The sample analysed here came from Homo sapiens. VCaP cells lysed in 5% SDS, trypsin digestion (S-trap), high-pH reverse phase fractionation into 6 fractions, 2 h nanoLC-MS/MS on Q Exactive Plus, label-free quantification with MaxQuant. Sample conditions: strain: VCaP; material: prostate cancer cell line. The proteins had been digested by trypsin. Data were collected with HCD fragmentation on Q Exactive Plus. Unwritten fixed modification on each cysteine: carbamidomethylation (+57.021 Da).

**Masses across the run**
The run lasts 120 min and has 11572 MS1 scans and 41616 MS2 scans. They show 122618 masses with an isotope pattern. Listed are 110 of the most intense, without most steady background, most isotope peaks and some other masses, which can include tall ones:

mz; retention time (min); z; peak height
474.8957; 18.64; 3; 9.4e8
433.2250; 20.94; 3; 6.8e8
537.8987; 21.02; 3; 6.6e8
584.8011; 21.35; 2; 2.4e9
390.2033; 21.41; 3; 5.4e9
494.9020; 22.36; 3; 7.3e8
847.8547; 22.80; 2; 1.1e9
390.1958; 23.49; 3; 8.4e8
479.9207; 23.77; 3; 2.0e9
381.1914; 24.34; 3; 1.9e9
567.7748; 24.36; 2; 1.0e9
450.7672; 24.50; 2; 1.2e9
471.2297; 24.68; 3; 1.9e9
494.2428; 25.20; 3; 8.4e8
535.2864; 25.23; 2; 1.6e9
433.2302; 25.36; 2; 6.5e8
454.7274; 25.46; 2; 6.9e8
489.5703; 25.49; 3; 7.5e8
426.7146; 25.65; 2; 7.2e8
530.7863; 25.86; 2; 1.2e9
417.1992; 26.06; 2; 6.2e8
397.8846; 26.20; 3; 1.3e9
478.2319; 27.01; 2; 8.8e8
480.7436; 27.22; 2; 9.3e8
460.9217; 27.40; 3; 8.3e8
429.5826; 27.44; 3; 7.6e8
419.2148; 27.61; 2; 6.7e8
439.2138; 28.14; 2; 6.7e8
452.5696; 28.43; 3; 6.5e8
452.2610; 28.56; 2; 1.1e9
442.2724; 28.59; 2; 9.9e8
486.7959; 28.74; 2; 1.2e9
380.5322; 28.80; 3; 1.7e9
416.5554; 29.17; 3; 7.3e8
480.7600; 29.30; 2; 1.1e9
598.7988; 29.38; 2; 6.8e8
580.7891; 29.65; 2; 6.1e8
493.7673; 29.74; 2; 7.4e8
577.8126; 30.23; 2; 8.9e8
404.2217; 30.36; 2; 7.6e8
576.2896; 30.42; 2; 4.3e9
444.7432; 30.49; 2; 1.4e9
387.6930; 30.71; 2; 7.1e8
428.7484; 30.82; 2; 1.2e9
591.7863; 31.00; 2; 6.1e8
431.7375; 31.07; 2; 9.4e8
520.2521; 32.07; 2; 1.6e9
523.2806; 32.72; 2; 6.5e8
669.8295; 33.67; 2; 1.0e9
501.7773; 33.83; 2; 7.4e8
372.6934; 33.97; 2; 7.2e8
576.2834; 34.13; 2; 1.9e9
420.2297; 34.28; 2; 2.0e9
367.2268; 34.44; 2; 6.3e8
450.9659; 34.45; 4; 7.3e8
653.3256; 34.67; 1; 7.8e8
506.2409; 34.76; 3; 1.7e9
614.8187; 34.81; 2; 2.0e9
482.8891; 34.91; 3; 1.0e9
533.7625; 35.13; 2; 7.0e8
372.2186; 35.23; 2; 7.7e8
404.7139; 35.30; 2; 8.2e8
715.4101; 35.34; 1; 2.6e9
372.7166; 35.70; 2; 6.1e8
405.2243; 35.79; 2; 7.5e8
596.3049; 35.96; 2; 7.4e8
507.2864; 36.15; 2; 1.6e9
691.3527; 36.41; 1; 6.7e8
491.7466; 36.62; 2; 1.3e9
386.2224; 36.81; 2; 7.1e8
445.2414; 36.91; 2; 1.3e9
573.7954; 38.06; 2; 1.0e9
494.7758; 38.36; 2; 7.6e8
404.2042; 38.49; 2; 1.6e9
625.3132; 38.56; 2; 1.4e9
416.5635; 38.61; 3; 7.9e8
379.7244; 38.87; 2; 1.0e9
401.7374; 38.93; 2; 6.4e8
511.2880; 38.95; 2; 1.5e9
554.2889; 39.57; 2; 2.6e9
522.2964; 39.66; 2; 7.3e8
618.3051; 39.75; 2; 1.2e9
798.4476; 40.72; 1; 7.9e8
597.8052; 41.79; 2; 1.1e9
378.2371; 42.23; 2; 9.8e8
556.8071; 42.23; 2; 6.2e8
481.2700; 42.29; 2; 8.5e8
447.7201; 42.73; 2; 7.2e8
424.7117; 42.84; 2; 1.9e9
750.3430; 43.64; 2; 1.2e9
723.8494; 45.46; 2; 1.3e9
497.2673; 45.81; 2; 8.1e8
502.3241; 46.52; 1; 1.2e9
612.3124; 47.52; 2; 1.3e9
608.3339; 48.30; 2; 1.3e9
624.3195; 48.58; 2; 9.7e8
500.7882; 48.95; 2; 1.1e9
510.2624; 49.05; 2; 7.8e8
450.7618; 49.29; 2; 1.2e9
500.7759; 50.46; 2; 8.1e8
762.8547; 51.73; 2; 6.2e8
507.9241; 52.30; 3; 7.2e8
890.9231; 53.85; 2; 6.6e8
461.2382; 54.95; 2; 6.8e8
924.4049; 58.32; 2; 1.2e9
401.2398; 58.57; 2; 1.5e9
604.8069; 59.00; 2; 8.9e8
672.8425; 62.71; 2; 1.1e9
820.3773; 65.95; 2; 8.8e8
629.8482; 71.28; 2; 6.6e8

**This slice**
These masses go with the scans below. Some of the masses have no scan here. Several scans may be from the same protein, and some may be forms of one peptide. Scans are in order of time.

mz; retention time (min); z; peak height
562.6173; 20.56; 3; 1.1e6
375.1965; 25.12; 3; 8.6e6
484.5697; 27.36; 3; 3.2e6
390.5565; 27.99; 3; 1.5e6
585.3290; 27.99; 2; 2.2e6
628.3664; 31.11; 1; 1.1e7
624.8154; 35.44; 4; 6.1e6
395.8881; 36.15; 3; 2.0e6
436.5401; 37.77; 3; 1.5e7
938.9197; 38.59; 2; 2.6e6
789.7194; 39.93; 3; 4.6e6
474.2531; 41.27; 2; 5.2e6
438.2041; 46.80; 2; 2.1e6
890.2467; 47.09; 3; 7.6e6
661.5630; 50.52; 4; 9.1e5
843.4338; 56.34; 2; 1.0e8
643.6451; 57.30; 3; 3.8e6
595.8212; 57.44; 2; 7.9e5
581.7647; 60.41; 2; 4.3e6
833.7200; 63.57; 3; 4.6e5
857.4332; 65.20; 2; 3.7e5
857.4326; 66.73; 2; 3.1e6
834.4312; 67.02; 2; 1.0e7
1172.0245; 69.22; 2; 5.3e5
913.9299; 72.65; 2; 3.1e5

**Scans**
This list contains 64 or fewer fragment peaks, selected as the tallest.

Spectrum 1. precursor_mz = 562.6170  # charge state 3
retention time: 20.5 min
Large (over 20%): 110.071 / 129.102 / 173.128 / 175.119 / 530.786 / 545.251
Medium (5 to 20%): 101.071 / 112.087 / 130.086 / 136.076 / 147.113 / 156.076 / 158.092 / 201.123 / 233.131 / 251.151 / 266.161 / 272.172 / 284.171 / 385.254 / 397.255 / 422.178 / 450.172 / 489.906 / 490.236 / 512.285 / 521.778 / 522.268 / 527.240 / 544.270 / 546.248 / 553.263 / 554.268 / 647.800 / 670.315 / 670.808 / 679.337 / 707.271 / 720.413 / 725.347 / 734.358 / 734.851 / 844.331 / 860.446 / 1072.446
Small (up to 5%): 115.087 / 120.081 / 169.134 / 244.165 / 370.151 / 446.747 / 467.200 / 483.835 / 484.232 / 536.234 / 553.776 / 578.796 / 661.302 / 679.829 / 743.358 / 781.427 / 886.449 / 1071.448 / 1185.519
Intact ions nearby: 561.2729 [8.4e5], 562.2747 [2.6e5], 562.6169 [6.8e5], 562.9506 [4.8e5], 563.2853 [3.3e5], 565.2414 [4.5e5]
What each peak is: 147.113 (y1 +K), 284.171 (y2 +H), 397.255 (y3 +I), 512.285 (y4 +N(deam)), 578.796 (y9^2), 679.337 (y12^2 +GSG), 743.358 (y13^2 +Q), 201.123 (b2 +TV), 129.102 (y1-H2O), 130.086 (y1-NH3), 266.161 (y2-H2O), 734.358 (y13-H2O^2), 734.851 (y13-NH3^2), 173.128 (a2), 101.071 (imm(Q)), 110.071 (imm(H))
Suggested sequence: TVQGSGHQEHIN(deam)IHK, confident, 98%
From: Src substrate cortactin (CTTN, Q14247)

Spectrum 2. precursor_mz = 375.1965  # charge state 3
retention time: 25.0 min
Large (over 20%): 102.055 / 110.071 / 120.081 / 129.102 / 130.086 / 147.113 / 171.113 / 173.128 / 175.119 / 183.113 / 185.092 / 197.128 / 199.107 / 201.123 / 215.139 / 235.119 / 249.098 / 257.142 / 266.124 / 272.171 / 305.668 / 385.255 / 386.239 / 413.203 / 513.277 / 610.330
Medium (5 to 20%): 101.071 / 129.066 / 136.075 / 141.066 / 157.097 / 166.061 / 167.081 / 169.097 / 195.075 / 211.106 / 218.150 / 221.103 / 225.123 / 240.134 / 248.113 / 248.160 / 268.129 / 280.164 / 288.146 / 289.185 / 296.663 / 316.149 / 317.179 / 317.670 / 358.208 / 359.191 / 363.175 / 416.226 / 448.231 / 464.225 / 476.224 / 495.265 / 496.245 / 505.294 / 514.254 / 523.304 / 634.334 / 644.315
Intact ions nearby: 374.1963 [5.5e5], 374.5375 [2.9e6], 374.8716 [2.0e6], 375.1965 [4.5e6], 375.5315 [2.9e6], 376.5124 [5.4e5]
What each peak is: 147.113 (y1 +K), 248.160 (y2 +T), 513.277 (y4 +HQ), 257.142 (y4^2), 610.330 (y5 +P), 305.668 (y5^2), 199.107 (b2 +TP), 514.254 (b5 +SLD), 129.102 (y1-H2O), 130.086 (y1-NH3), 358.208 (y3-H2O), 359.191 (y3-NH3), 495.265 (y4-H2O), 296.663 (y5-H2O^2), 268.129 (b3-H2O), 171.113 (a2), 316.149 (int(SLD)), 363.175 (int(PHQ)), 413.203 (int(PSLD)), 464.225 (int(PHQT)), 101.071 (imm(Q)), 110.071 (imm(H))
Suggested sequence: TPSLDPHQTK, confident, 99%
From: Signal transducer and activator of transcription 2 (STAT2, P52630)

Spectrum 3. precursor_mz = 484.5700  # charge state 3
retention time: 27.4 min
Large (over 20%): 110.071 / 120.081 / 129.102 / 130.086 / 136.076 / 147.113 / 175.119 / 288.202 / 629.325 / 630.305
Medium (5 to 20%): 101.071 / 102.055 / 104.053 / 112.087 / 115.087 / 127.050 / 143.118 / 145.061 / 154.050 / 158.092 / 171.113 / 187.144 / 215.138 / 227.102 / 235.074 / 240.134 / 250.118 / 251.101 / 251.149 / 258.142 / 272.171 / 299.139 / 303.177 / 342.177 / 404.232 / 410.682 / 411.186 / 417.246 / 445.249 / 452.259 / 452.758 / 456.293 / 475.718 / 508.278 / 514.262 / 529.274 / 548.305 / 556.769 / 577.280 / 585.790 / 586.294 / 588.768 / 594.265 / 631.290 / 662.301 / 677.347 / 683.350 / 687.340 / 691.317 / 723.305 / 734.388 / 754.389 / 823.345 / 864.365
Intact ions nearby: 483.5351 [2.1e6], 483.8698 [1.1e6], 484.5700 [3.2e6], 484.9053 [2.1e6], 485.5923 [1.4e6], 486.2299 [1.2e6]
What each peak is: 175.119 (y1 +R), 288.202 (y2 +L), 417.246 (y3 +E), 629.325 (y5 +PD), 588.768 (y9^2), 662.301 (y10^2 +F), 158.092 (y1-NH3), 514.262 (y4-H2O), 556.769 (y9-CH4SO^2), 630.305 (y10-CH4SO^2), 691.317 (b5-NH3), 102.055 (imm(E)), 104.053 (imm(M)), 112.087 (imm(R-NH3)), 120.081 (imm(F))
Suggested sequence: KFM(ox)ERDPDELR, confident, 99%
From: Ubiquitin carboxyl-terminal hydrolase isozyme L3 (UCHL3, P15374)

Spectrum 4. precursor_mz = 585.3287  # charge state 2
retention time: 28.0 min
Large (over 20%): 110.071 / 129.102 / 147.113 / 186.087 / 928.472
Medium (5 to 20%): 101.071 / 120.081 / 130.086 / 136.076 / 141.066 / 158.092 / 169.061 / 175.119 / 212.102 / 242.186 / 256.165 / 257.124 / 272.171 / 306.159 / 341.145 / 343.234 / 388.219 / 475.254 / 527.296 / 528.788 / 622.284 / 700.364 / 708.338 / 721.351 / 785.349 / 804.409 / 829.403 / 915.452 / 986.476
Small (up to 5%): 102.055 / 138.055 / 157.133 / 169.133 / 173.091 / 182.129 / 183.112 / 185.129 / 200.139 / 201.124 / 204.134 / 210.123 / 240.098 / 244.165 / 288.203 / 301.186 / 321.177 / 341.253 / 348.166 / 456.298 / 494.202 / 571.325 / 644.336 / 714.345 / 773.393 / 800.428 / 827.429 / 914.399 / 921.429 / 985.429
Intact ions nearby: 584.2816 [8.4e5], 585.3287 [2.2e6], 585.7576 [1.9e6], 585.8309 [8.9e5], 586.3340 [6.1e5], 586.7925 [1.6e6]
What each peak is: 147.113 (y1 +K), 343.234 (y3 +PV), 571.325 (y5 +NN), 700.364 (y6 +E), 829.403 (y7 +E), 928.472 (y8 +V), 528.788 (y9^2 +K), 242.186 (b2 +IK), 341.253 (b3 +V), 827.429 (b7), 129.102 (y1-H2O), 130.086 (y1-NH3), 102.055 (imm(E))
Suggested sequence: IKVEENNPVK, confident, 99%
From: Myotubularin-related protein 13 (SBF2, Q86WG5)
Likely co-fragmented peptide: ANAEYM(ox)SPSGK (2+), giving 186.087 (b2), 204.134 (y2), 257.124 (b3), 388.219 (y4), 475.254 (y5), 622.284 (y6), 785.349 (y7), 985.429 (y9)

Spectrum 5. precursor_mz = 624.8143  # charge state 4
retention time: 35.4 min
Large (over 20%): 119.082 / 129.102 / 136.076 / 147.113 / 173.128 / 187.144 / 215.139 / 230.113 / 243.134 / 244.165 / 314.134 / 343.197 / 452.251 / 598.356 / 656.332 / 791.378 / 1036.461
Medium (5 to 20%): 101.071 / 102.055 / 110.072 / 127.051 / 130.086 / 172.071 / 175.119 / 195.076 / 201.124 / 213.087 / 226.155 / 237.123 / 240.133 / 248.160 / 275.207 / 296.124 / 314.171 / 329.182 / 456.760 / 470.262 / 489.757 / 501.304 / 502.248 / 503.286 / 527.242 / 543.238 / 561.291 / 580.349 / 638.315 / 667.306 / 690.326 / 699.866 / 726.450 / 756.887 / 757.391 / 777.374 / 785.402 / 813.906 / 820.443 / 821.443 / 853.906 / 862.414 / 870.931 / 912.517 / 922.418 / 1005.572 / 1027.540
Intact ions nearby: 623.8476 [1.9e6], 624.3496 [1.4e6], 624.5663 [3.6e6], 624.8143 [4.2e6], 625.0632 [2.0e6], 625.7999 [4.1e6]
What each peak is: 147.113 (y1 +K), 275.207 (y2 +K), 501.304 (y4 +PE), 598.356 (y5 +P), 726.450 (y6 +K), 912.517 (y8 +GE), 456.760 (y8^2), 1027.540 (y9 +D), 699.866 (y13^2), 756.887 (y14^2 +N), 785.402 (y15^2 +G), 813.906 (y16^2 +G), 870.931 (y17^2 +N), 230.113 (b2 +TQ), 343.197 (b3 +I), 656.332 (b6 +PDT), 129.102 (y1-H2O), 130.086 (y1-NH3), 580.349 (y5-H2O), 862.414 (y17-NH3^2), 213.087 (b2-NH3), 638.315 (b6-H2O), 172.071 (int(NG)), 173.128 (int(TV-CO)), 201.124 (int(TV)), 226.155 (int(KP)), 296.124 (int(PDT-H2O)), 314.134 (int(PDT)), 452.251 (int(EKPP)), 527.242 (int(PDTVN)), 101.071 (imm(Q)), 102.055 (imm(E)), 757.391 (y14^2+i)
Suggested sequence: TQIPDTVNGGNSGNLDGEKPPEKK via the M+1 peak, fairly confident, 95%
From: Ras-related protein Rab-27B (RAB27B, O00194)

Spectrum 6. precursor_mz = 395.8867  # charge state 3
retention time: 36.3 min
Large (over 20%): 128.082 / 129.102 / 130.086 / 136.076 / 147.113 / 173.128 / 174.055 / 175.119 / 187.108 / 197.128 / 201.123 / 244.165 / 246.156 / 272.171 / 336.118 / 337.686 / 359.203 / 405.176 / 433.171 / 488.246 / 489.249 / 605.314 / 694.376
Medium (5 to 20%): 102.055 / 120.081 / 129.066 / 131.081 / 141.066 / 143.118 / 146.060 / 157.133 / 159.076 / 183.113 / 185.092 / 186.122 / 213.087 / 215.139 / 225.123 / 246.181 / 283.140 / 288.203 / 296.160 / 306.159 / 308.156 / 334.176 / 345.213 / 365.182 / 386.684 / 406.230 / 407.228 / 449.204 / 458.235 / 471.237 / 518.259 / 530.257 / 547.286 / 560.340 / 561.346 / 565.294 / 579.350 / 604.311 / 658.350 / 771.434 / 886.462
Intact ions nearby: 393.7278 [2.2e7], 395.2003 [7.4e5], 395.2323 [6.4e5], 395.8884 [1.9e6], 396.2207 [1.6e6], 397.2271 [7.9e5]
What each peak is: 175.119 (y1 +R), 272.171 (y2 +P), 530.257 (y4 +EE), 658.350 (y5 +K), 771.434 (y6 +L), 886.462 (y7 +D), 296.160 (y7^3), 201.123 (b2 +VT), 183.113 (b2-H2O), 173.128 (a2), 102.055 (imm(E))
Suggested sequence: VTVDLKEEPR, confident, 99%
From: Myotubularin-related protein 13 (SBF2, Q86WG5)

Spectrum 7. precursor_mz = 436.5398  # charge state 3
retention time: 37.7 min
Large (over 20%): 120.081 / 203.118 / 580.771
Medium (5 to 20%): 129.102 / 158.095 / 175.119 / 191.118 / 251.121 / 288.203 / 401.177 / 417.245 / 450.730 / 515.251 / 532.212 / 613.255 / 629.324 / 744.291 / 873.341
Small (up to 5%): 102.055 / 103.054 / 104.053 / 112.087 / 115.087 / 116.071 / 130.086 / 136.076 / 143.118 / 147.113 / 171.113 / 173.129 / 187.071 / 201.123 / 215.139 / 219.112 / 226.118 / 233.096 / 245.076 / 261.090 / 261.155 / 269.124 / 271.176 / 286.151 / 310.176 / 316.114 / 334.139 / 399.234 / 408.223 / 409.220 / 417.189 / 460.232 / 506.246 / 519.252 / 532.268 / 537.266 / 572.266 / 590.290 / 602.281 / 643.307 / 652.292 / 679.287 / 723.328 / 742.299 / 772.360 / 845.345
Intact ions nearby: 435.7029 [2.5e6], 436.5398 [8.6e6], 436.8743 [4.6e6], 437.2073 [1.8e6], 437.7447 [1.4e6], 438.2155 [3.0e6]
Compared with scan 3, this peptide measures about 144.09 Da lighter. Recurring here: scan 3's y1, y2, y3 and y5.
What each peak is: 175.119 (y1 +R), 288.203 (y2 +L), 417.245 (y3 +E), 532.268 (y4 +D), 629.324 (y5 +P), 450.730 (y7^2 +RD), 515.251 (y8^2 +E), 580.771 (y9^2 +M), 679.287 (b5), 158.095 (y1-NH3), 271.176 (y2-NH3), 399.234 (y3-H2O), 506.246 (y8-H2O^2), 251.121 (a2), 233.096 (int(ME-CO)), 245.076 (int(DE)), 261.090 (int(ME)), 286.151 (int(ER)), 401.177 (int(ERD)), 417.189 (int(MER)), 102.055 (imm(E)), 104.053 (imm(M)), 112.087 (imm(R-NH3)), 120.081 (imm(F))
Suggested sequence: FMERDPDELR, confident, 99%
From: Ubiquitin carboxyl-terminal hydrolase isozyme L3 (UCHL3, P15374)
Likely co-fragmented peptide: FADEFNK (2+), giving 147.113 (y1), 219.112 (b2), 261.155 (y2), 334.139 (b3), 408.223 (y3), 537.266 (y4), 652.292 (y5), 723.328 (y6)

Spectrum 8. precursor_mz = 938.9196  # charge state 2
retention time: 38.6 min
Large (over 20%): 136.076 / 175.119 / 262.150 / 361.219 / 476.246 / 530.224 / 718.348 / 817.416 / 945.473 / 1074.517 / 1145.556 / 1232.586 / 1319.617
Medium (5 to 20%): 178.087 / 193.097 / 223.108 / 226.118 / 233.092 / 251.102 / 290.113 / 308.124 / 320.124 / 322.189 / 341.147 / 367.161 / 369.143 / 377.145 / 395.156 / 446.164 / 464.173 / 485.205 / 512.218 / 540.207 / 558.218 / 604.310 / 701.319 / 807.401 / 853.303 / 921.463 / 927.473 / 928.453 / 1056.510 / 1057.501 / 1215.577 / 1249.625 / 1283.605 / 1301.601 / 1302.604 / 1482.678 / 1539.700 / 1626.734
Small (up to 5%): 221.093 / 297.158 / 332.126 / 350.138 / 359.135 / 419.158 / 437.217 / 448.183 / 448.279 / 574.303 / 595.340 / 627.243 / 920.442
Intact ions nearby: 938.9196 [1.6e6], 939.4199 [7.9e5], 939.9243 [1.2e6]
What each peak is: 175.119 (y1 +R), 262.150 (y2 +S), 361.219 (y3 +V), 476.246 (y4 +D), 604.310 (y5 +Q), 718.348 (y6 +N), 817.416 (y7 +V), 945.473 (y8 +Q), 1074.517 (y9 +E), 1145.556 (y10 +A), 1232.586 (y11 +S), 1319.617 (y12 +S), 1482.678 (y13 +Y), 1539.700 (y14 +G), 1626.734 (y15 +S), 251.102 (b2 +YS), 395.156 (b4 +SG), 558.218 (b5 +Y), 701.319 (y6-NH3), 927.473 (y8-H2O), 928.453 (y8-NH3), 1056.510 (y9-H2O), 1301.601 (y12-H2O), 233.092 (b2-H2O), 320.124 (b3-H2O), 377.145 (b4-H2O), 540.207 (b5-H2O), 627.243 (b6-H2O), 223.108 (a2), 367.161 (a4), 530.224 (a5), 193.097 (int(GY-CO)), 221.093 (int(GY)), 290.113 (int(SGY-H2O)), 308.124 (int(SGY)), 136.076 (imm(Y)), 1302.604 (y12-H2O+i)
Suggested sequence: YSSGYSSAEQVNQDVSR, confident, 99%
From: Protein FAM219B (FAM219B, Q5XKK7)

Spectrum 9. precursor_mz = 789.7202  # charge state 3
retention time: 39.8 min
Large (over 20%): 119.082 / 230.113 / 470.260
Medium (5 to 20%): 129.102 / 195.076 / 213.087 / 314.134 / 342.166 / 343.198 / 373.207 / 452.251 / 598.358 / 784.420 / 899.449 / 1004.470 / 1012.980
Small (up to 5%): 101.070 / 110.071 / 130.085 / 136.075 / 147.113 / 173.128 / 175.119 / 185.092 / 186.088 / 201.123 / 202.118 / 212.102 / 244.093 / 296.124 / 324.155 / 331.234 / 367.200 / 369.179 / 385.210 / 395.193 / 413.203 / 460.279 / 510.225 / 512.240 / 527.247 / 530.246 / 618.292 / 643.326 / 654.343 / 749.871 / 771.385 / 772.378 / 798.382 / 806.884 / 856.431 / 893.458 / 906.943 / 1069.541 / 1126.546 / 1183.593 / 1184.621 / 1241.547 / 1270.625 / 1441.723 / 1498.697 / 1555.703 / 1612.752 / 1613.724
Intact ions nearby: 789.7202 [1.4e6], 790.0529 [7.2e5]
What each peak is: 147.113 (y1 +K), 373.207 (y3 +PE), 470.260 (y4 +P), 598.358 (y5 +K), 784.420 (y7 +GE), 899.449 (y8 +D), 1183.593 (y11 +GNL), 1270.625 (y12 +S), 1498.697 (y15 +GGN), 749.871 (y15^2), 1612.752 (y16 +N), 806.884 (y16^2), 906.943 (y18^2 +TV), 1012.980 (y20^2 +PD), 230.113 (b2 +TQ), 343.198 (b3 +I), 129.102 (y1-H2O), 130.085 (y1-NH3), 452.251 (y4-H2O), 1004.470 (y20-NH3^2), 212.102 (b2-H2O), 213.087 (b2-NH3), 202.118 (a2), 173.128 (int(TV-CO)), 201.123 (int(TV)), 296.124 (int(PDT-H2O)), 314.134 (int(PDT)), 324.155 (int(PPE)), 413.203 (int(PDTV)), 527.247 (int(PDTVN)), 101.070 (imm(Q))
Suggested sequence: TQIPDTVNGGNSGNLDGEKPPEK, confident, 99%
From: Ras-related protein Rab-27B (RAB27B, O00194)

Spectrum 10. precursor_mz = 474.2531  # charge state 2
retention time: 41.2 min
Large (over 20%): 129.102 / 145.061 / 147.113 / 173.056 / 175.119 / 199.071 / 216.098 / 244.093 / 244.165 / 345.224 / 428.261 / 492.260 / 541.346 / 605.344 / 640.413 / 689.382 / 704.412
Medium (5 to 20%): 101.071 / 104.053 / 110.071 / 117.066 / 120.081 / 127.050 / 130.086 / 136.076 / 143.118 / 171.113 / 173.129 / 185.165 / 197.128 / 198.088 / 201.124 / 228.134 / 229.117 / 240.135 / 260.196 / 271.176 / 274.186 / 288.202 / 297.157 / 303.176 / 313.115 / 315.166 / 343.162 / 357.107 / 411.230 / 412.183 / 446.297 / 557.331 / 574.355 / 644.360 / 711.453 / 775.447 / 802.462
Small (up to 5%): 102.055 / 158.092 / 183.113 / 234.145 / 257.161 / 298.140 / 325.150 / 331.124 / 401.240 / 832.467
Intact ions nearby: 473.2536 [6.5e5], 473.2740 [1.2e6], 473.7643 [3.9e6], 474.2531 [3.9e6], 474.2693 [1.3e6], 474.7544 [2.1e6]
What each peak is: 175.119 (y1 +R), 274.186 (y2 +V), 345.224 (y3 +A), 492.260 (y4 +M(ox)), 605.344 (y5 +I), 303.176 (y5^2), 704.412 (y6 +V), 775.447 (y7 +A), 832.467 (y8 +G), 173.056 (b2 +N(deam)G), 244.093 (b3 +A), 343.162 (b4 +V), 158.092 (y1-NH3), 257.161 (y2-NH3), 428.261 (y4-CH4SO), 541.346 (y5-CH4SO), 271.176 (y5-CH4SO^2), 640.413 (y6-CH4SO), 711.453 (y7-CH4SO), 325.150 (b4-H2O), 145.061 (a2), 216.098 (a3), 315.166 (a4), 143.118 (int(AV-CO)), 171.113 (int(AV)), 228.134 (int(GAV)), 104.053 (imm(M))
Suggested sequence: N(deam)GAVIM(ox)AVR, confident, 99%
From: Peroxiredoxin-like 2A (PRXL2A, Q9BRX8)

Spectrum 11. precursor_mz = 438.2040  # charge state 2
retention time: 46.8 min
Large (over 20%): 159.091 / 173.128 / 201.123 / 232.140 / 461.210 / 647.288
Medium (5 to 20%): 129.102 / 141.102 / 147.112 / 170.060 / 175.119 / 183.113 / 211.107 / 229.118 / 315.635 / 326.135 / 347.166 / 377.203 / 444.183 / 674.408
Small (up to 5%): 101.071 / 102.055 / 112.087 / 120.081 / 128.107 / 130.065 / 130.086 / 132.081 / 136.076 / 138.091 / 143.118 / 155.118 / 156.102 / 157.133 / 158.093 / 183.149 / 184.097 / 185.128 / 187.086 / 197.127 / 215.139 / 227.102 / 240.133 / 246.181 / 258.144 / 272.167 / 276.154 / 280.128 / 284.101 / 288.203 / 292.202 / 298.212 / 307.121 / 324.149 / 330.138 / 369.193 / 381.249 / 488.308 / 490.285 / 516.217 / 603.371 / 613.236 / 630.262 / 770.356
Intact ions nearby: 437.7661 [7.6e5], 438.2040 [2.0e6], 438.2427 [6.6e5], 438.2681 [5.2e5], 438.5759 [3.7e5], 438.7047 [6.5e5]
What each peak is: 175.119 (y1 +R), 232.140 (y2 +G), 347.166 (y3 +D), 461.210 (y4 +N), 647.288 (y5 +W), 324.149 (y5^2), 229.118 (b2 +DL), 158.093 (y1-NH3), 330.138 (y3-NH3), 444.183 (y4-NH3), 630.262 (y5-NH3), 315.635 (y5-NH3^2), 211.107 (b2-H2O), 201.123 (a2), 112.087 (imm(R-NH3)), 159.091 (imm(W))
Suggested sequence: DLWNDGR, confident, 99%
From: Signal transducer and activator of transcription 2 (STAT2, P52630)

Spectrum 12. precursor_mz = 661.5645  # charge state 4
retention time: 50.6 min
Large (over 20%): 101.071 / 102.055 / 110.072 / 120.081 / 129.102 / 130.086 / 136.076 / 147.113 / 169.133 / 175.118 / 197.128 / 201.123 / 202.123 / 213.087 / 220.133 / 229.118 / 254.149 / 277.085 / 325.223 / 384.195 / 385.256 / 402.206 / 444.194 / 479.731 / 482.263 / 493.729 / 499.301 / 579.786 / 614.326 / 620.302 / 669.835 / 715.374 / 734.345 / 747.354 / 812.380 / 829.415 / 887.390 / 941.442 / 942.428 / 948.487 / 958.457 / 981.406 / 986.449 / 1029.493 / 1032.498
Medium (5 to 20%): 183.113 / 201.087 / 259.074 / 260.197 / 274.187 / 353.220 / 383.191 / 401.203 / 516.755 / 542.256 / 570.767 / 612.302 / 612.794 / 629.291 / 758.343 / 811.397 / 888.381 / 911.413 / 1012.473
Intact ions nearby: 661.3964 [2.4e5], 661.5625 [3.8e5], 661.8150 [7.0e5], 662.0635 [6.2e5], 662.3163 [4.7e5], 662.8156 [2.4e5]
What each peak is: 175.118 (y1 +R), 385.256 (y3 +PL), 499.301 (y4 +N), 614.326 (y5 +D), 715.374 (y6 +T), 829.415 (y7 +N), 958.457 (y8 +E), 479.731 (y8^2), 1029.493 (y9 +A), 758.343 (b6), 887.390 (b7 +E), 444.194 (b7^2), 986.449 (b8 +V), 493.729 (b8^2), 542.256 (b9^2 +P), 620.302 (b11^2 +VG), 669.835 (b12^2 +V), 811.397 (y7-H2O), 812.380 (y7-NH3), 941.442 (y8-NH3), 1012.473 (y9-NH3), 169.133 (int(VP-CO)), 197.128 (int(VP)), 201.087 (int(AE)), 201.123 (int(EV-CO)), 229.118 (int(EV)), 254.149 (int(PVG)), 259.074 (int(EM(ox)-H2O)), 277.085 (int(EM(ox))), 353.220 (int(VPVG)), 482.263 (int(PVGVE)), 629.291 (int(PVGVEM(ox))), 102.055 (imm(E))
Suggested sequence: KRNEDDEVPVGVEM(ox)AENTDNPLR, confident, 99%
From: Zinc finger MYM-type protein 4 (ZMYM4, Q5VZL5)

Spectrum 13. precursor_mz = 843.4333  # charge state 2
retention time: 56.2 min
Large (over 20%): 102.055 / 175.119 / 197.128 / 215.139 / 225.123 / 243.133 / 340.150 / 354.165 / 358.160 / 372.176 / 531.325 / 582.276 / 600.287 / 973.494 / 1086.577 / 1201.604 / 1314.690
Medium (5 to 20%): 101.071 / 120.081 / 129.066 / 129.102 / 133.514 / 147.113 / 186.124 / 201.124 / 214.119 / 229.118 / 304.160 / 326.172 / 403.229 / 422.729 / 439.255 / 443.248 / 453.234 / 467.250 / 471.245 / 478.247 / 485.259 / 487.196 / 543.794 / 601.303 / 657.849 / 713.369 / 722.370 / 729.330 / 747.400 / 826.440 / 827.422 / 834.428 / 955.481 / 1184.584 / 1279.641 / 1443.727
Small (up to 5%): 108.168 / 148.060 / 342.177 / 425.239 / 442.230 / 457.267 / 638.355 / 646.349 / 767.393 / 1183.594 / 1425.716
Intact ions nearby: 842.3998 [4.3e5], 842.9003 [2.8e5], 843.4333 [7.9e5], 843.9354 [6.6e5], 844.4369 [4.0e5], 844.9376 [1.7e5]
What each peak is: 175.119 (y1 +R), 304.160 (y2 +E), 403.229 (y3 +V), 531.325 (y4 +K), 646.349 (y5 +D), 747.400 (y6 +T), 422.729 (y7^2 +P), 973.494 (y8 +E), 1086.577 (y9 +I), 543.794 (y9^2), 1201.604 (y10 +D), 601.303 (y10^2), 1314.690 (y11 +I), 657.849 (y11^2), 1443.727 (y12 +E), 722.370 (y12^2), 243.133 (b2 +EI), 372.176 (b3 +E), 485.259 (b4 +I), 600.287 (b5 +D), 713.369 (b6 +I), 826.440 (y7-H2O), 827.422 (y7-NH3), 955.481 (y8-H2O), 478.247 (y8-H2O^2), 1183.594 (y10-H2O), 1184.584 (y10-NH3), 1425.716 (y12-H2O), 225.123 (b2-H2O), 354.165 (b3-H2O), 467.250 (b4-H2O), 582.276 (b5-H2O), 102.055 (a1), 215.139 (a2), 457.267 (a4), 834.428 (prec-H2O^2), 201.124 (int(ID-CO)), 229.118 (int(ID)), 340.150 (int(EID-H2O)), 358.160 (int(EID)), 442.230 (int(PTDK)), 471.245 (int(IEID))
Suggested sequence: EIEIDIEPTDKVER, confident, 99%
From: Ubiquitin-like protein NEDD8 (NEDD8, Q15843)

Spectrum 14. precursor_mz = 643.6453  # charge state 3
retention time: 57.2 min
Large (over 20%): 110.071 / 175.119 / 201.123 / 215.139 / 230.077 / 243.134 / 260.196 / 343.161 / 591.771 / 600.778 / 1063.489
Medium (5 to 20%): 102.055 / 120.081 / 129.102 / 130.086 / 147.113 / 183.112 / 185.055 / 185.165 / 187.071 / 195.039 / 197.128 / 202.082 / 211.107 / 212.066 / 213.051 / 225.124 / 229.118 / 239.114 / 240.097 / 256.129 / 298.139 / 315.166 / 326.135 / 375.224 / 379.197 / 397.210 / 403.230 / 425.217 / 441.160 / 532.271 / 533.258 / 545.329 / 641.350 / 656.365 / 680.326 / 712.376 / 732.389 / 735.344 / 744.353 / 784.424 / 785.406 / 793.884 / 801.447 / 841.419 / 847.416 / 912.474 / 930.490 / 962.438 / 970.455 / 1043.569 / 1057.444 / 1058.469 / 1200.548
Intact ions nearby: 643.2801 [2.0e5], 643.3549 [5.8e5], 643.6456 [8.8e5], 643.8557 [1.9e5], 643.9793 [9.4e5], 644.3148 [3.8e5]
What each peak is: 175.119 (y1 +R), 403.230 (y3 +VE), 532.271 (y4 +E), 732.389 (y6 +SL), 847.416 (y7 +D), 962.438 (y8 +D), 1063.489 (y9 +T), 1200.548 (y10 +H), 600.778 (y10^2), 744.353 (y13^2 +SSI), 793.884 (y14^2 +V), 230.077 (b2 +DN), 343.161 (b3 +L), 591.771 (y10-H2O^2), 735.344 (y13-H2O^2), 841.419 (y15-H2O^2), 212.066 (b2-H2O), 213.051 (b2-NH3), 326.135 (b3-NH3), 202.082 (a2), 315.166 (a3), 183.112 (int(SI-H2O)), 201.123 (int(SI)), 211.107 (int(EV-H2O)), 229.118 (int(EV)), 239.114 (int(HT)), 425.217 (int(SSIH)), 102.055 (imm(E)), 110.071 (imm(H))
Suggested sequence: DNLVSSIHTDDSLEVER, confident, 99%
From: Zinc finger MYM-type protein 4 (ZMYM4, Q5VZL5)
Likely co-fragmented peptide: ELLEQQGIDIK (2+), giving 147.113 (y1), 243.134 (b2), 260.196 (y2), 375.224 (y3), 545.329 (y5), 801.447 (y7), 930.490 (y8), 1043.569 (y9)

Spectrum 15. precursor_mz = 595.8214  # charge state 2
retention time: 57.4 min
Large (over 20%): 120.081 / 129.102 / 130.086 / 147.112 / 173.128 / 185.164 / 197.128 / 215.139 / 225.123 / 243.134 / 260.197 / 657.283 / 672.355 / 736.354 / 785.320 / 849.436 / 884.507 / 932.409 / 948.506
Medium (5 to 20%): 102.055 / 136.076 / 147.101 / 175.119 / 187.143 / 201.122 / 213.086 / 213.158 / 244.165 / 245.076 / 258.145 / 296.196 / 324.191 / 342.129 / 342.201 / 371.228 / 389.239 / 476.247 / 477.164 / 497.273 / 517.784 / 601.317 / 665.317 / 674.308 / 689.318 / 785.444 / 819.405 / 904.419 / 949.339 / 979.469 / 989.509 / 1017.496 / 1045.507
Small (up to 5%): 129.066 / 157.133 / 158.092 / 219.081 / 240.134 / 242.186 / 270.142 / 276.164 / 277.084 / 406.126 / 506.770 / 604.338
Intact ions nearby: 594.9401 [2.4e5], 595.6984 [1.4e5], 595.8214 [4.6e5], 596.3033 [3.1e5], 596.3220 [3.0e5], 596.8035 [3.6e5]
What each peak is: 147.112 (y1 +K), 260.197 (y2 +L), 389.239 (y3 +E), 665.317 (y5 +M(ox)E), 736.354 (y6 +A), 849.436 (y7 +I), 948.506 (y8 +V), 243.134 (b2 +EL), 342.201 (b3 +V), 129.102 (y1-H2O), 130.086 (y1-NH3), 242.186 (y2-H2O), 371.228 (y3-H2O), 601.317 (y5-CH4SO), 672.355 (y6-CH4SO), 785.444 (y7-CH4SO), 884.507 (y8-CH4SO), 225.123 (b2-H2O), 324.191 (b3-H2O), 102.055 (a1), 215.139 (a2), 185.164 (int(LV-CO)), 213.158 (int(LV)), 219.081 (int(AM(ox))), 277.084 (int(M(ox)E)), 406.126 (int(M(ox)EE)), 477.164 (int(AM(ox)EE))
Suggested sequence: ELVIAM(ox)EELK, confident, 99%
From: Exocyst complex component 6B (EXOC6B, Q9Y2D4)

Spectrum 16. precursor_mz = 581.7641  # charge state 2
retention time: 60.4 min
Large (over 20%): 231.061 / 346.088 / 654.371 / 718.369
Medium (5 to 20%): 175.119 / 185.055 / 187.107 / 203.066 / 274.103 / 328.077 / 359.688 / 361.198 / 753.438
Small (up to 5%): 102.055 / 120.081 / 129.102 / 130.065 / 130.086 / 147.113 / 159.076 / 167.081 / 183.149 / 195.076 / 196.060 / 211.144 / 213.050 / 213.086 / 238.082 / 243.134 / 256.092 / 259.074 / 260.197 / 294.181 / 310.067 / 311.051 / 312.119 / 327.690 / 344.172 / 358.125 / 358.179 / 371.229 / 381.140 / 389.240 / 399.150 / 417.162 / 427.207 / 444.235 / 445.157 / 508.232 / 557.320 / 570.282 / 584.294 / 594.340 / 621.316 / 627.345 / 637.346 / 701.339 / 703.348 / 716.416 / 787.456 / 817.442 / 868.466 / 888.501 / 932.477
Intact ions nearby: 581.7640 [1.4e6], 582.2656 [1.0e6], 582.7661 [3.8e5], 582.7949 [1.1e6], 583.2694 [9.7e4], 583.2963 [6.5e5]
What each peak is: 175.119 (y1 +R), 361.198 (y2 +W), 508.232 (y3 +M(ox)), 621.316 (y4 +L), 718.369 (y5 +P), 359.688 (y5^2), 817.442 (y6 +V), 231.061 (b2 +DD), 346.088 (b3 +D), 445.157 (b4 +V), 344.172 (y2-NH3), 444.235 (y3-CH4SO), 557.320 (y4-CH4SO), 654.371 (y5-CH4SO), 701.339 (y5-NH3), 327.690 (y5-CH4SO^2), 753.438 (y6-CH4SO), 868.466 (y7-CH4SO), 213.050 (b2-H2O), 328.077 (b3-H2O), 203.066 (a2), 417.162 (a4), 183.149 (int(PL-CO)), 211.144 (int(PL)), 358.179 (int(PLM(ox)))
Suggested sequence: DDDVPLM(ox)WR, confident, 99%
From: Bifunctional 3'-phosphoadenosine 5'-phosphosulfate synthase 1 (PAPSS1, O43252)

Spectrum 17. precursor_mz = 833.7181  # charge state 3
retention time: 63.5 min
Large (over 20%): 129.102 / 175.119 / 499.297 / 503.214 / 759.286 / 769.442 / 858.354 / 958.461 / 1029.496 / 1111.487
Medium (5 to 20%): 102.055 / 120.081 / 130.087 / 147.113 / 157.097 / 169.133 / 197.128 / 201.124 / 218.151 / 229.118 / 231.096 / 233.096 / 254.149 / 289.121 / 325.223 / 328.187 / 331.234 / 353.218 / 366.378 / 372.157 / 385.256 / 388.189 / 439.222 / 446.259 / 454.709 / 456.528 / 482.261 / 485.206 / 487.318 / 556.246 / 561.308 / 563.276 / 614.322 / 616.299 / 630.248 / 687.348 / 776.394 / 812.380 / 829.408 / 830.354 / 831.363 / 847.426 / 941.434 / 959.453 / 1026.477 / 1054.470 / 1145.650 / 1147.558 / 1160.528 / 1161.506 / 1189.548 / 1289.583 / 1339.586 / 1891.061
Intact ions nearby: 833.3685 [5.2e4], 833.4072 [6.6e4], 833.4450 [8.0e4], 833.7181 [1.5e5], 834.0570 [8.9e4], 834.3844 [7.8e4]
Compared with scan 12, this peptide measures about 144.10 Da lighter. The peaks in common include that scan's y1, y3, y4, y5, y7, y8 and y9.
What each peak is: 175.119 (y1 +R), 385.256 (y3 +PL), 499.297 (y4 +N), 614.322 (y5 +D), 829.408 (y7 +NT), 958.461 (y8 +E), 1029.496 (y9 +A), 1160.528 (y10 +M), 1289.583 (y11 +E), 630.248 (b5), 759.286 (b6 +E), 858.354 (b7 +V), 1054.470 (b9 +PV), 1111.487 (b10 +G), 556.246 (b10^2), 1339.586 (b12 +VE), 482.261 (y4-NH3), 812.380 (y7-NH3), 941.434 (y8-NH3), 830.354 (a7), 1026.477 (a9), 254.149 (int(PVG)), 353.218 (int(VPVG)), 102.055 (imm(E))
Suggested sequence: RNEDDEVPVGVEMAENTDNPLR, confident, 99%
From: Zinc finger MYM-type protein 4 (ZMYM4, Q5VZL5)

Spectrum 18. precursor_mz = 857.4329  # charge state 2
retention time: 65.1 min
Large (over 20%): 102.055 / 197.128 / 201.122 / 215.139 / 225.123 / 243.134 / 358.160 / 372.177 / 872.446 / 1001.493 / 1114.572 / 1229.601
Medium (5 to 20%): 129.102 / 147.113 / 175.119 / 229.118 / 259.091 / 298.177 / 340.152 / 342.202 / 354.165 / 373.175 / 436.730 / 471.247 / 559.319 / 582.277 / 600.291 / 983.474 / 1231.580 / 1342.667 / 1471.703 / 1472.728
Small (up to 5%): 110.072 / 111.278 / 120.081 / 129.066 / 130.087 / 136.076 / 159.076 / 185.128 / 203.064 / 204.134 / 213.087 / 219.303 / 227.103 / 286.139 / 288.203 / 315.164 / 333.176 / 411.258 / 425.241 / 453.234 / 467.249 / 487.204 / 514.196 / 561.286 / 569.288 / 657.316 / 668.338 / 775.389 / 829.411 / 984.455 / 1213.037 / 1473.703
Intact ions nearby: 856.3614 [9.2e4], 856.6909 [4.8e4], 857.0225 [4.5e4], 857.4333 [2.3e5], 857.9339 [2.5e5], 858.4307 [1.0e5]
Compared with scan 13, the neutral mass is about 28.00 Da heavier. Shared peaks include that scan's b2, b3, b5 and y1. Shifted by that mass, divided by the ion's charge: scan 13's y4 to 559.319, y6 to 775.389, y7^2 to 436.730, y8 to 1001.493, y9 to 1114.572.
What each peak is: 175.119 (y1 +R), 559.319 (y4 +K(fo)VE), 775.389 (y6 +TD), 872.446 (y7 +P), 436.730 (y7^2), 1001.493 (y8 +E), 1114.572 (y9 +I), 1229.601 (y10 +D), 243.134 (b2 +EI), 372.177 (b3 +E), 600.291 (b5 +ID), 657.316 (y5-NH3), 983.474 (y8-H2O), 984.455 (y8-NH3), 225.123 (b2-H2O), 354.165 (b3-H2O), 467.249 (b4-H2O), 582.277 (b5-H2O), 102.055 (a1), 215.139 (a2), 201.122 (int(ID-CO)), 227.103 (int(EP)), 229.118 (int(ID)), 340.152 (int(EID-H2O)), 342.202 (int(IDI)), 358.160 (int(EID)), 471.247 (int(IEID))
Suggested sequence: EIEIDIEPTDK(fo)VER, fairly confident, 90%
From: Ubiquitin-like protein NEDD8 (NEDD8, Q15843)

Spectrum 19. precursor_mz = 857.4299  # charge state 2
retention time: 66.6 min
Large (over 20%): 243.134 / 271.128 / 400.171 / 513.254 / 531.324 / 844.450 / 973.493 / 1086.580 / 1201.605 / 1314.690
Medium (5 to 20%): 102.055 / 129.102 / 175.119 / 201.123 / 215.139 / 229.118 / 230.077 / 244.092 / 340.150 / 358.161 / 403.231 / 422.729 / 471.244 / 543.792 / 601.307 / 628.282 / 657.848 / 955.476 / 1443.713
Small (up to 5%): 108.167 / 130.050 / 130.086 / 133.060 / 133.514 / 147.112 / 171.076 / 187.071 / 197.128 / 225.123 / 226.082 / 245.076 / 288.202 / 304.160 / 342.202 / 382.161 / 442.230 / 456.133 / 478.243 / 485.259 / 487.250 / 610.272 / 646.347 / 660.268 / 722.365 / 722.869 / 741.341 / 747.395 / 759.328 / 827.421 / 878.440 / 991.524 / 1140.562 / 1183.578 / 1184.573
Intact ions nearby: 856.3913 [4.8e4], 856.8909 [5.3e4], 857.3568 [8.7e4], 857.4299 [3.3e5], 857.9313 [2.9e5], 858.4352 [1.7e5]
Compared with scan 13, this peptide measures about 27.99 Da heavier. Shared peaks include scan 13's y8, y9, y9^2, y10, y10^2, y11, y11^2 and y12^2. Moved by the same mass: scan 13's b2 to 271.128, b3 to 400.171, b4 to 513.254, b5 to 628.282.
What each peak is: 175.119 (y1 +R), 304.160 (y2 +E), 403.231 (y3 +V), 531.324 (y4 +K), 646.347 (y5 +D), 747.395 (y6 +T), 844.450 (y7 +P), 422.729 (y7^2), 973.493 (y8 +E), 487.250 (y8^2), 1086.580 (y9 +I), 543.792 (y9^2), 1201.605 (y10 +D), 601.307 (y10^2), 1314.690 (y11 +I), 657.848 (y11^2), 722.365 (y12^2 +E), 271.128 (b2 +(fo)-EI), 400.171 (b3 +E), 513.254 (b4 +I), 628.282 (b5 +D), 827.421 (y7-NH3), 955.476 (y8-H2O), 478.243 (y8-H2O^2), 1184.573 (y10-NH3), 382.161 (b3-H2O), 610.272 (b5-H2O), 130.050 (a1), 243.134 (a2), 485.259 (a4), 201.123 (int(ID-CO)), 229.118 (int(ID)), 340.150 (int(EID-H2O)), 342.202 (int(IDI)), 358.161 (int(EID)), 442.230 (int(PTDK)), 471.244 (int(IEID)), 102.055 (imm(E)), 722.869 (y12^2+i)
Suggested sequence: (fo)-EIEIDIEPTDKVER, fairly confident, 90%
From: Ubiquitin-like protein NEDD8 (NEDD8, Q15843)

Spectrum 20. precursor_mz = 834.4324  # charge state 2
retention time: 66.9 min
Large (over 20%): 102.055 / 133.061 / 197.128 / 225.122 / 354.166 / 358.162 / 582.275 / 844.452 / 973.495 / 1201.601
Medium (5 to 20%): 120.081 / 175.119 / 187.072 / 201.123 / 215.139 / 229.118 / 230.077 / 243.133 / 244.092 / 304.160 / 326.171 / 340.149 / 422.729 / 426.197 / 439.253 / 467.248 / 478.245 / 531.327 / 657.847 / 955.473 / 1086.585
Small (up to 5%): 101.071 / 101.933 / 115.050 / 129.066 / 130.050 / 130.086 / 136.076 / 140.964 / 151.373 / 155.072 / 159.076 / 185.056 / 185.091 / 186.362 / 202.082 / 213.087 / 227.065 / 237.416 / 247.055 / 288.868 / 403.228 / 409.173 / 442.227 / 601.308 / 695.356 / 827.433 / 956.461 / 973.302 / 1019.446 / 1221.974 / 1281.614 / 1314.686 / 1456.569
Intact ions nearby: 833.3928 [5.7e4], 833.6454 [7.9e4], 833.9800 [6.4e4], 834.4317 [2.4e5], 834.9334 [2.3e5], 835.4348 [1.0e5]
Against scan 13, the neutral mass is about 18.00 Da lighter. The peaks in common include scan 13's y4, y7^2, y8, y9, y10, y10^2, y11 and y11^2. Moved by the same mass: scan 13's b3 to 354.166, b4 to 467.248, b5 to 582.275, b6 to 695.356.
What each peak is: 175.119 (y1 +R), 304.160 (y2 +E), 403.228 (y3 +V), 531.327 (y4 +K), 844.452 (y7 +PTD), 422.729 (y7^2), 973.495 (y8 +E), 1086.585 (y9 +I), 1201.601 (y10 +D), 601.308 (y10^2), 1314.686 (y11 +I), 657.847 (y11^2), 243.133 (b2 +EI), 354.166 (b3 +E(-h2o)), 467.248 (b4 +I), 582.275 (b5 +D), 695.356 (b6 +I), 827.433 (y7-NH3), 955.473 (y8-H2O), 956.461 (y8-NH3), 478.245 (y8-H2O^2), 225.122 (b2-H2O), 102.055 (a1), 215.139 (a2), 326.171 (a3), 439.253 (a4), 201.123 (int(ID-CO)), 229.118 (int(ID)), 340.149 (int(E(-h2o)ID)), 358.162 (int(DIE)), 442.227 (int(PTDK))
Suggested sequence: EIE(-h2o)IDIEPTDKVER, fairly confident, 85%
From: Ubiquitin-like protein NEDD8 (NEDD8, Q15843)

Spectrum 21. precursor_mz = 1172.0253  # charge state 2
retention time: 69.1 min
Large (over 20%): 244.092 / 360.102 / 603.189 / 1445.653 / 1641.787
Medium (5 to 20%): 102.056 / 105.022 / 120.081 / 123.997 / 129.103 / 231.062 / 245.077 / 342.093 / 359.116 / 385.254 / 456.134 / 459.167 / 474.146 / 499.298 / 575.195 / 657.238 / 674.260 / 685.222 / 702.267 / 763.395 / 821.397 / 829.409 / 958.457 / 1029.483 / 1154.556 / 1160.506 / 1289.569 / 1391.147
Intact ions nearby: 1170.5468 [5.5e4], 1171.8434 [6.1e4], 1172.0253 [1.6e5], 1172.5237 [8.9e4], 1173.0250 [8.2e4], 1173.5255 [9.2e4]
Relative to scan 17, the neutral mass is about 156.10 Da lighter. The peaks in common include that scan's y3, y4, y7, y8, y9 and y11. Shifted by that mass: that scan's b5 to 474.146 (b4 here), b6 to 603.189 (b5 here).
What each peak is: 385.254 (y3 +PLR), 499.298 (y4 +N), 829.409 (y7 +NTD), 958.457 (y8 +E), 1029.483 (y9 +A), 1289.569 (y11 +EM), 1445.653 (y13 +GV), 1641.787 (y15 +PV), 821.397 (y15^2), 244.092 (b2 +NE), 359.116 (b3 +D), 474.146 (b4 +D), 603.189 (b5 +E), 342.093 (b3-NH3), 456.134 (b4-H2O), 685.222 (b6-NH3), 575.195 (a5), 231.062 (int(DD)), 245.077 (int(ED)), 360.102 (int(EDD)), 459.167 (int(DDEV)), 102.056 (imm(E))
Suggested sequence: NEDDEVPVGVEMAENTDNPLR, confident, 99%
From: Zinc finger MYM-type protein 4 (ZMYM4, Q5VZL5)

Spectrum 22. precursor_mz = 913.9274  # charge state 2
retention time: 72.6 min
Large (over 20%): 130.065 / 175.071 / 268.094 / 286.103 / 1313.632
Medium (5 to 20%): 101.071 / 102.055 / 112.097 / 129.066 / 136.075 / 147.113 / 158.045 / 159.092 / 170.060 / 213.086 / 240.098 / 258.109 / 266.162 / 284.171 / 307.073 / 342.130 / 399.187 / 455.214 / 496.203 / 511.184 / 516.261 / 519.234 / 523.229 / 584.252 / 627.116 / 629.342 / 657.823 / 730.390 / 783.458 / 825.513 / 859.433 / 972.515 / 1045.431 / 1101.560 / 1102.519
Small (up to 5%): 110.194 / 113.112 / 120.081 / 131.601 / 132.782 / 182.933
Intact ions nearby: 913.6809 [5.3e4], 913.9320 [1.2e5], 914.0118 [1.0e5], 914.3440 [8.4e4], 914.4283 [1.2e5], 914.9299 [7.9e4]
What each peak is: 147.113 (y1 +K), 284.171 (y2 +H), 516.261 (y4 +TM), 629.342 (y5 +I), 730.390 (y6 +T), 859.433 (y7 +E), 972.515 (y8 +L), 1101.560 (y9 +E), 1313.632 (y11 +PD), 158.045 (b1 +(fo)-E), 286.103 (b2 +Q), 399.187 (b3 +L), 266.162 (y2-H2O), 268.094 (b2-H2O), 496.203 (b4-H2O), 258.109 (a2), 213.086 (int(DP)), 342.130 (int(PDE)), 455.214 (int(PDEL)), 584.252 (int(PDELE)), 101.071 (imm(Q)), 102.055 (imm(E))
Suggested sequence: (fo)-EQLDPDELETITMHK, fairly confident, 85%
From: UDP-glucose:glycoprotein glucosyltransferase 1 (UGGT1, Q9NYU2)

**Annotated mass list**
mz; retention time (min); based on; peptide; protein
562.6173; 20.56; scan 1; TVQGSGHQEHIN(deam)IHK; CTTN
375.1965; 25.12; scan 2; TPSLDPHQTK; STAT2
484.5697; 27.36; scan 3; KFM(ox)ERDPDELR; UCHL3
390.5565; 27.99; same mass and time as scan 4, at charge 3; IKVEENNPVK; SBF2
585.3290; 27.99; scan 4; IKVEENNPVK; SBF2
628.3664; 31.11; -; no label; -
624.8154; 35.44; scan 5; TQIPDTVNGGNSGNLDGEKPPEKK via the M+1 peak; RAB27B
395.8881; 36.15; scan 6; VTVDLKEEPR; SBF2
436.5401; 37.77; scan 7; FMERDPDELR; UCHL3
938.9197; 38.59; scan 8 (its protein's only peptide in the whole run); YSSGYSSAEQVNQDVSR; FAM219B (rests on one peptide)
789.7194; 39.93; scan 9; TQIPDTVNGGNSGNLDGEKPPEK; RAB27B
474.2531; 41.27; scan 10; N(deam)GAVIM(ox)AVR; PRXL2A
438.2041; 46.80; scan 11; DLWNDGR; STAT2
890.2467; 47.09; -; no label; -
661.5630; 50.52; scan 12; KRNEDDEVPVGVEM(ox)AENTDNPLR; ZMYM4
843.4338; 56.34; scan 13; EIEIDIEPTDKVER; NEDD8
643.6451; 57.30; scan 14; DNLVSSIHTDDSLEVER; ZMYM4
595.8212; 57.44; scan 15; ELVIAM(ox)EELK; EXOC6B
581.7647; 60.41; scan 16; DDDVPLM(ox)WR; PAPSS1
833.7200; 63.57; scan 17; RNEDDEVPVGVEMAENTDNPLR; ZMYM4
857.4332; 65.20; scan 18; EIEIDIEPTDK(fo)VER; NEDD8
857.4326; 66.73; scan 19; (fo)-EIEIDIEPTDKVER; NEDD8
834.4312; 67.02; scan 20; EIE(-h2o)IDIEPTDKVER; NEDD8
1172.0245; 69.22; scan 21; NEDDEVPVGVEMAENTDNPLR; ZMYM4
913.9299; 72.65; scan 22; (fo)-EQLDPDELETITMHK; UGGT1

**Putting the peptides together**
- Scans 2 and 11: 2 peptides of Signal transducer and activator of transcription 2 (STAT2, P52630). These scans cover residues 185-194 and 570-576 of its 851 residues.
- Scans 3 and 7: 2 peptides of Ubiquitin carboxyl-terminal hydrolase isozyme L3 (UCHL3, P15374). These scans cover residues 211-221 of its 230 residues.
- Scans 4 and 6: 2 peptides of Myotubularin-related protein 13 (SBF2, Q86WG5). These scans cover residues 441-450 and 1667-1676 of its 1849 residues.
- Scans 5 and 9: 2 peptides of Ras-related protein Rab-27B (RAB27B, O00194). These scans cover residues 192-215 of its 218 residues.
- Scans 12, 14, 17 and 21: 4 peptides of Zinc finger MYM-type protein 4 (ZMYM4, Q5VZL5). These scans cover residues 99-115 and 1445-1467 of its 1548 residues.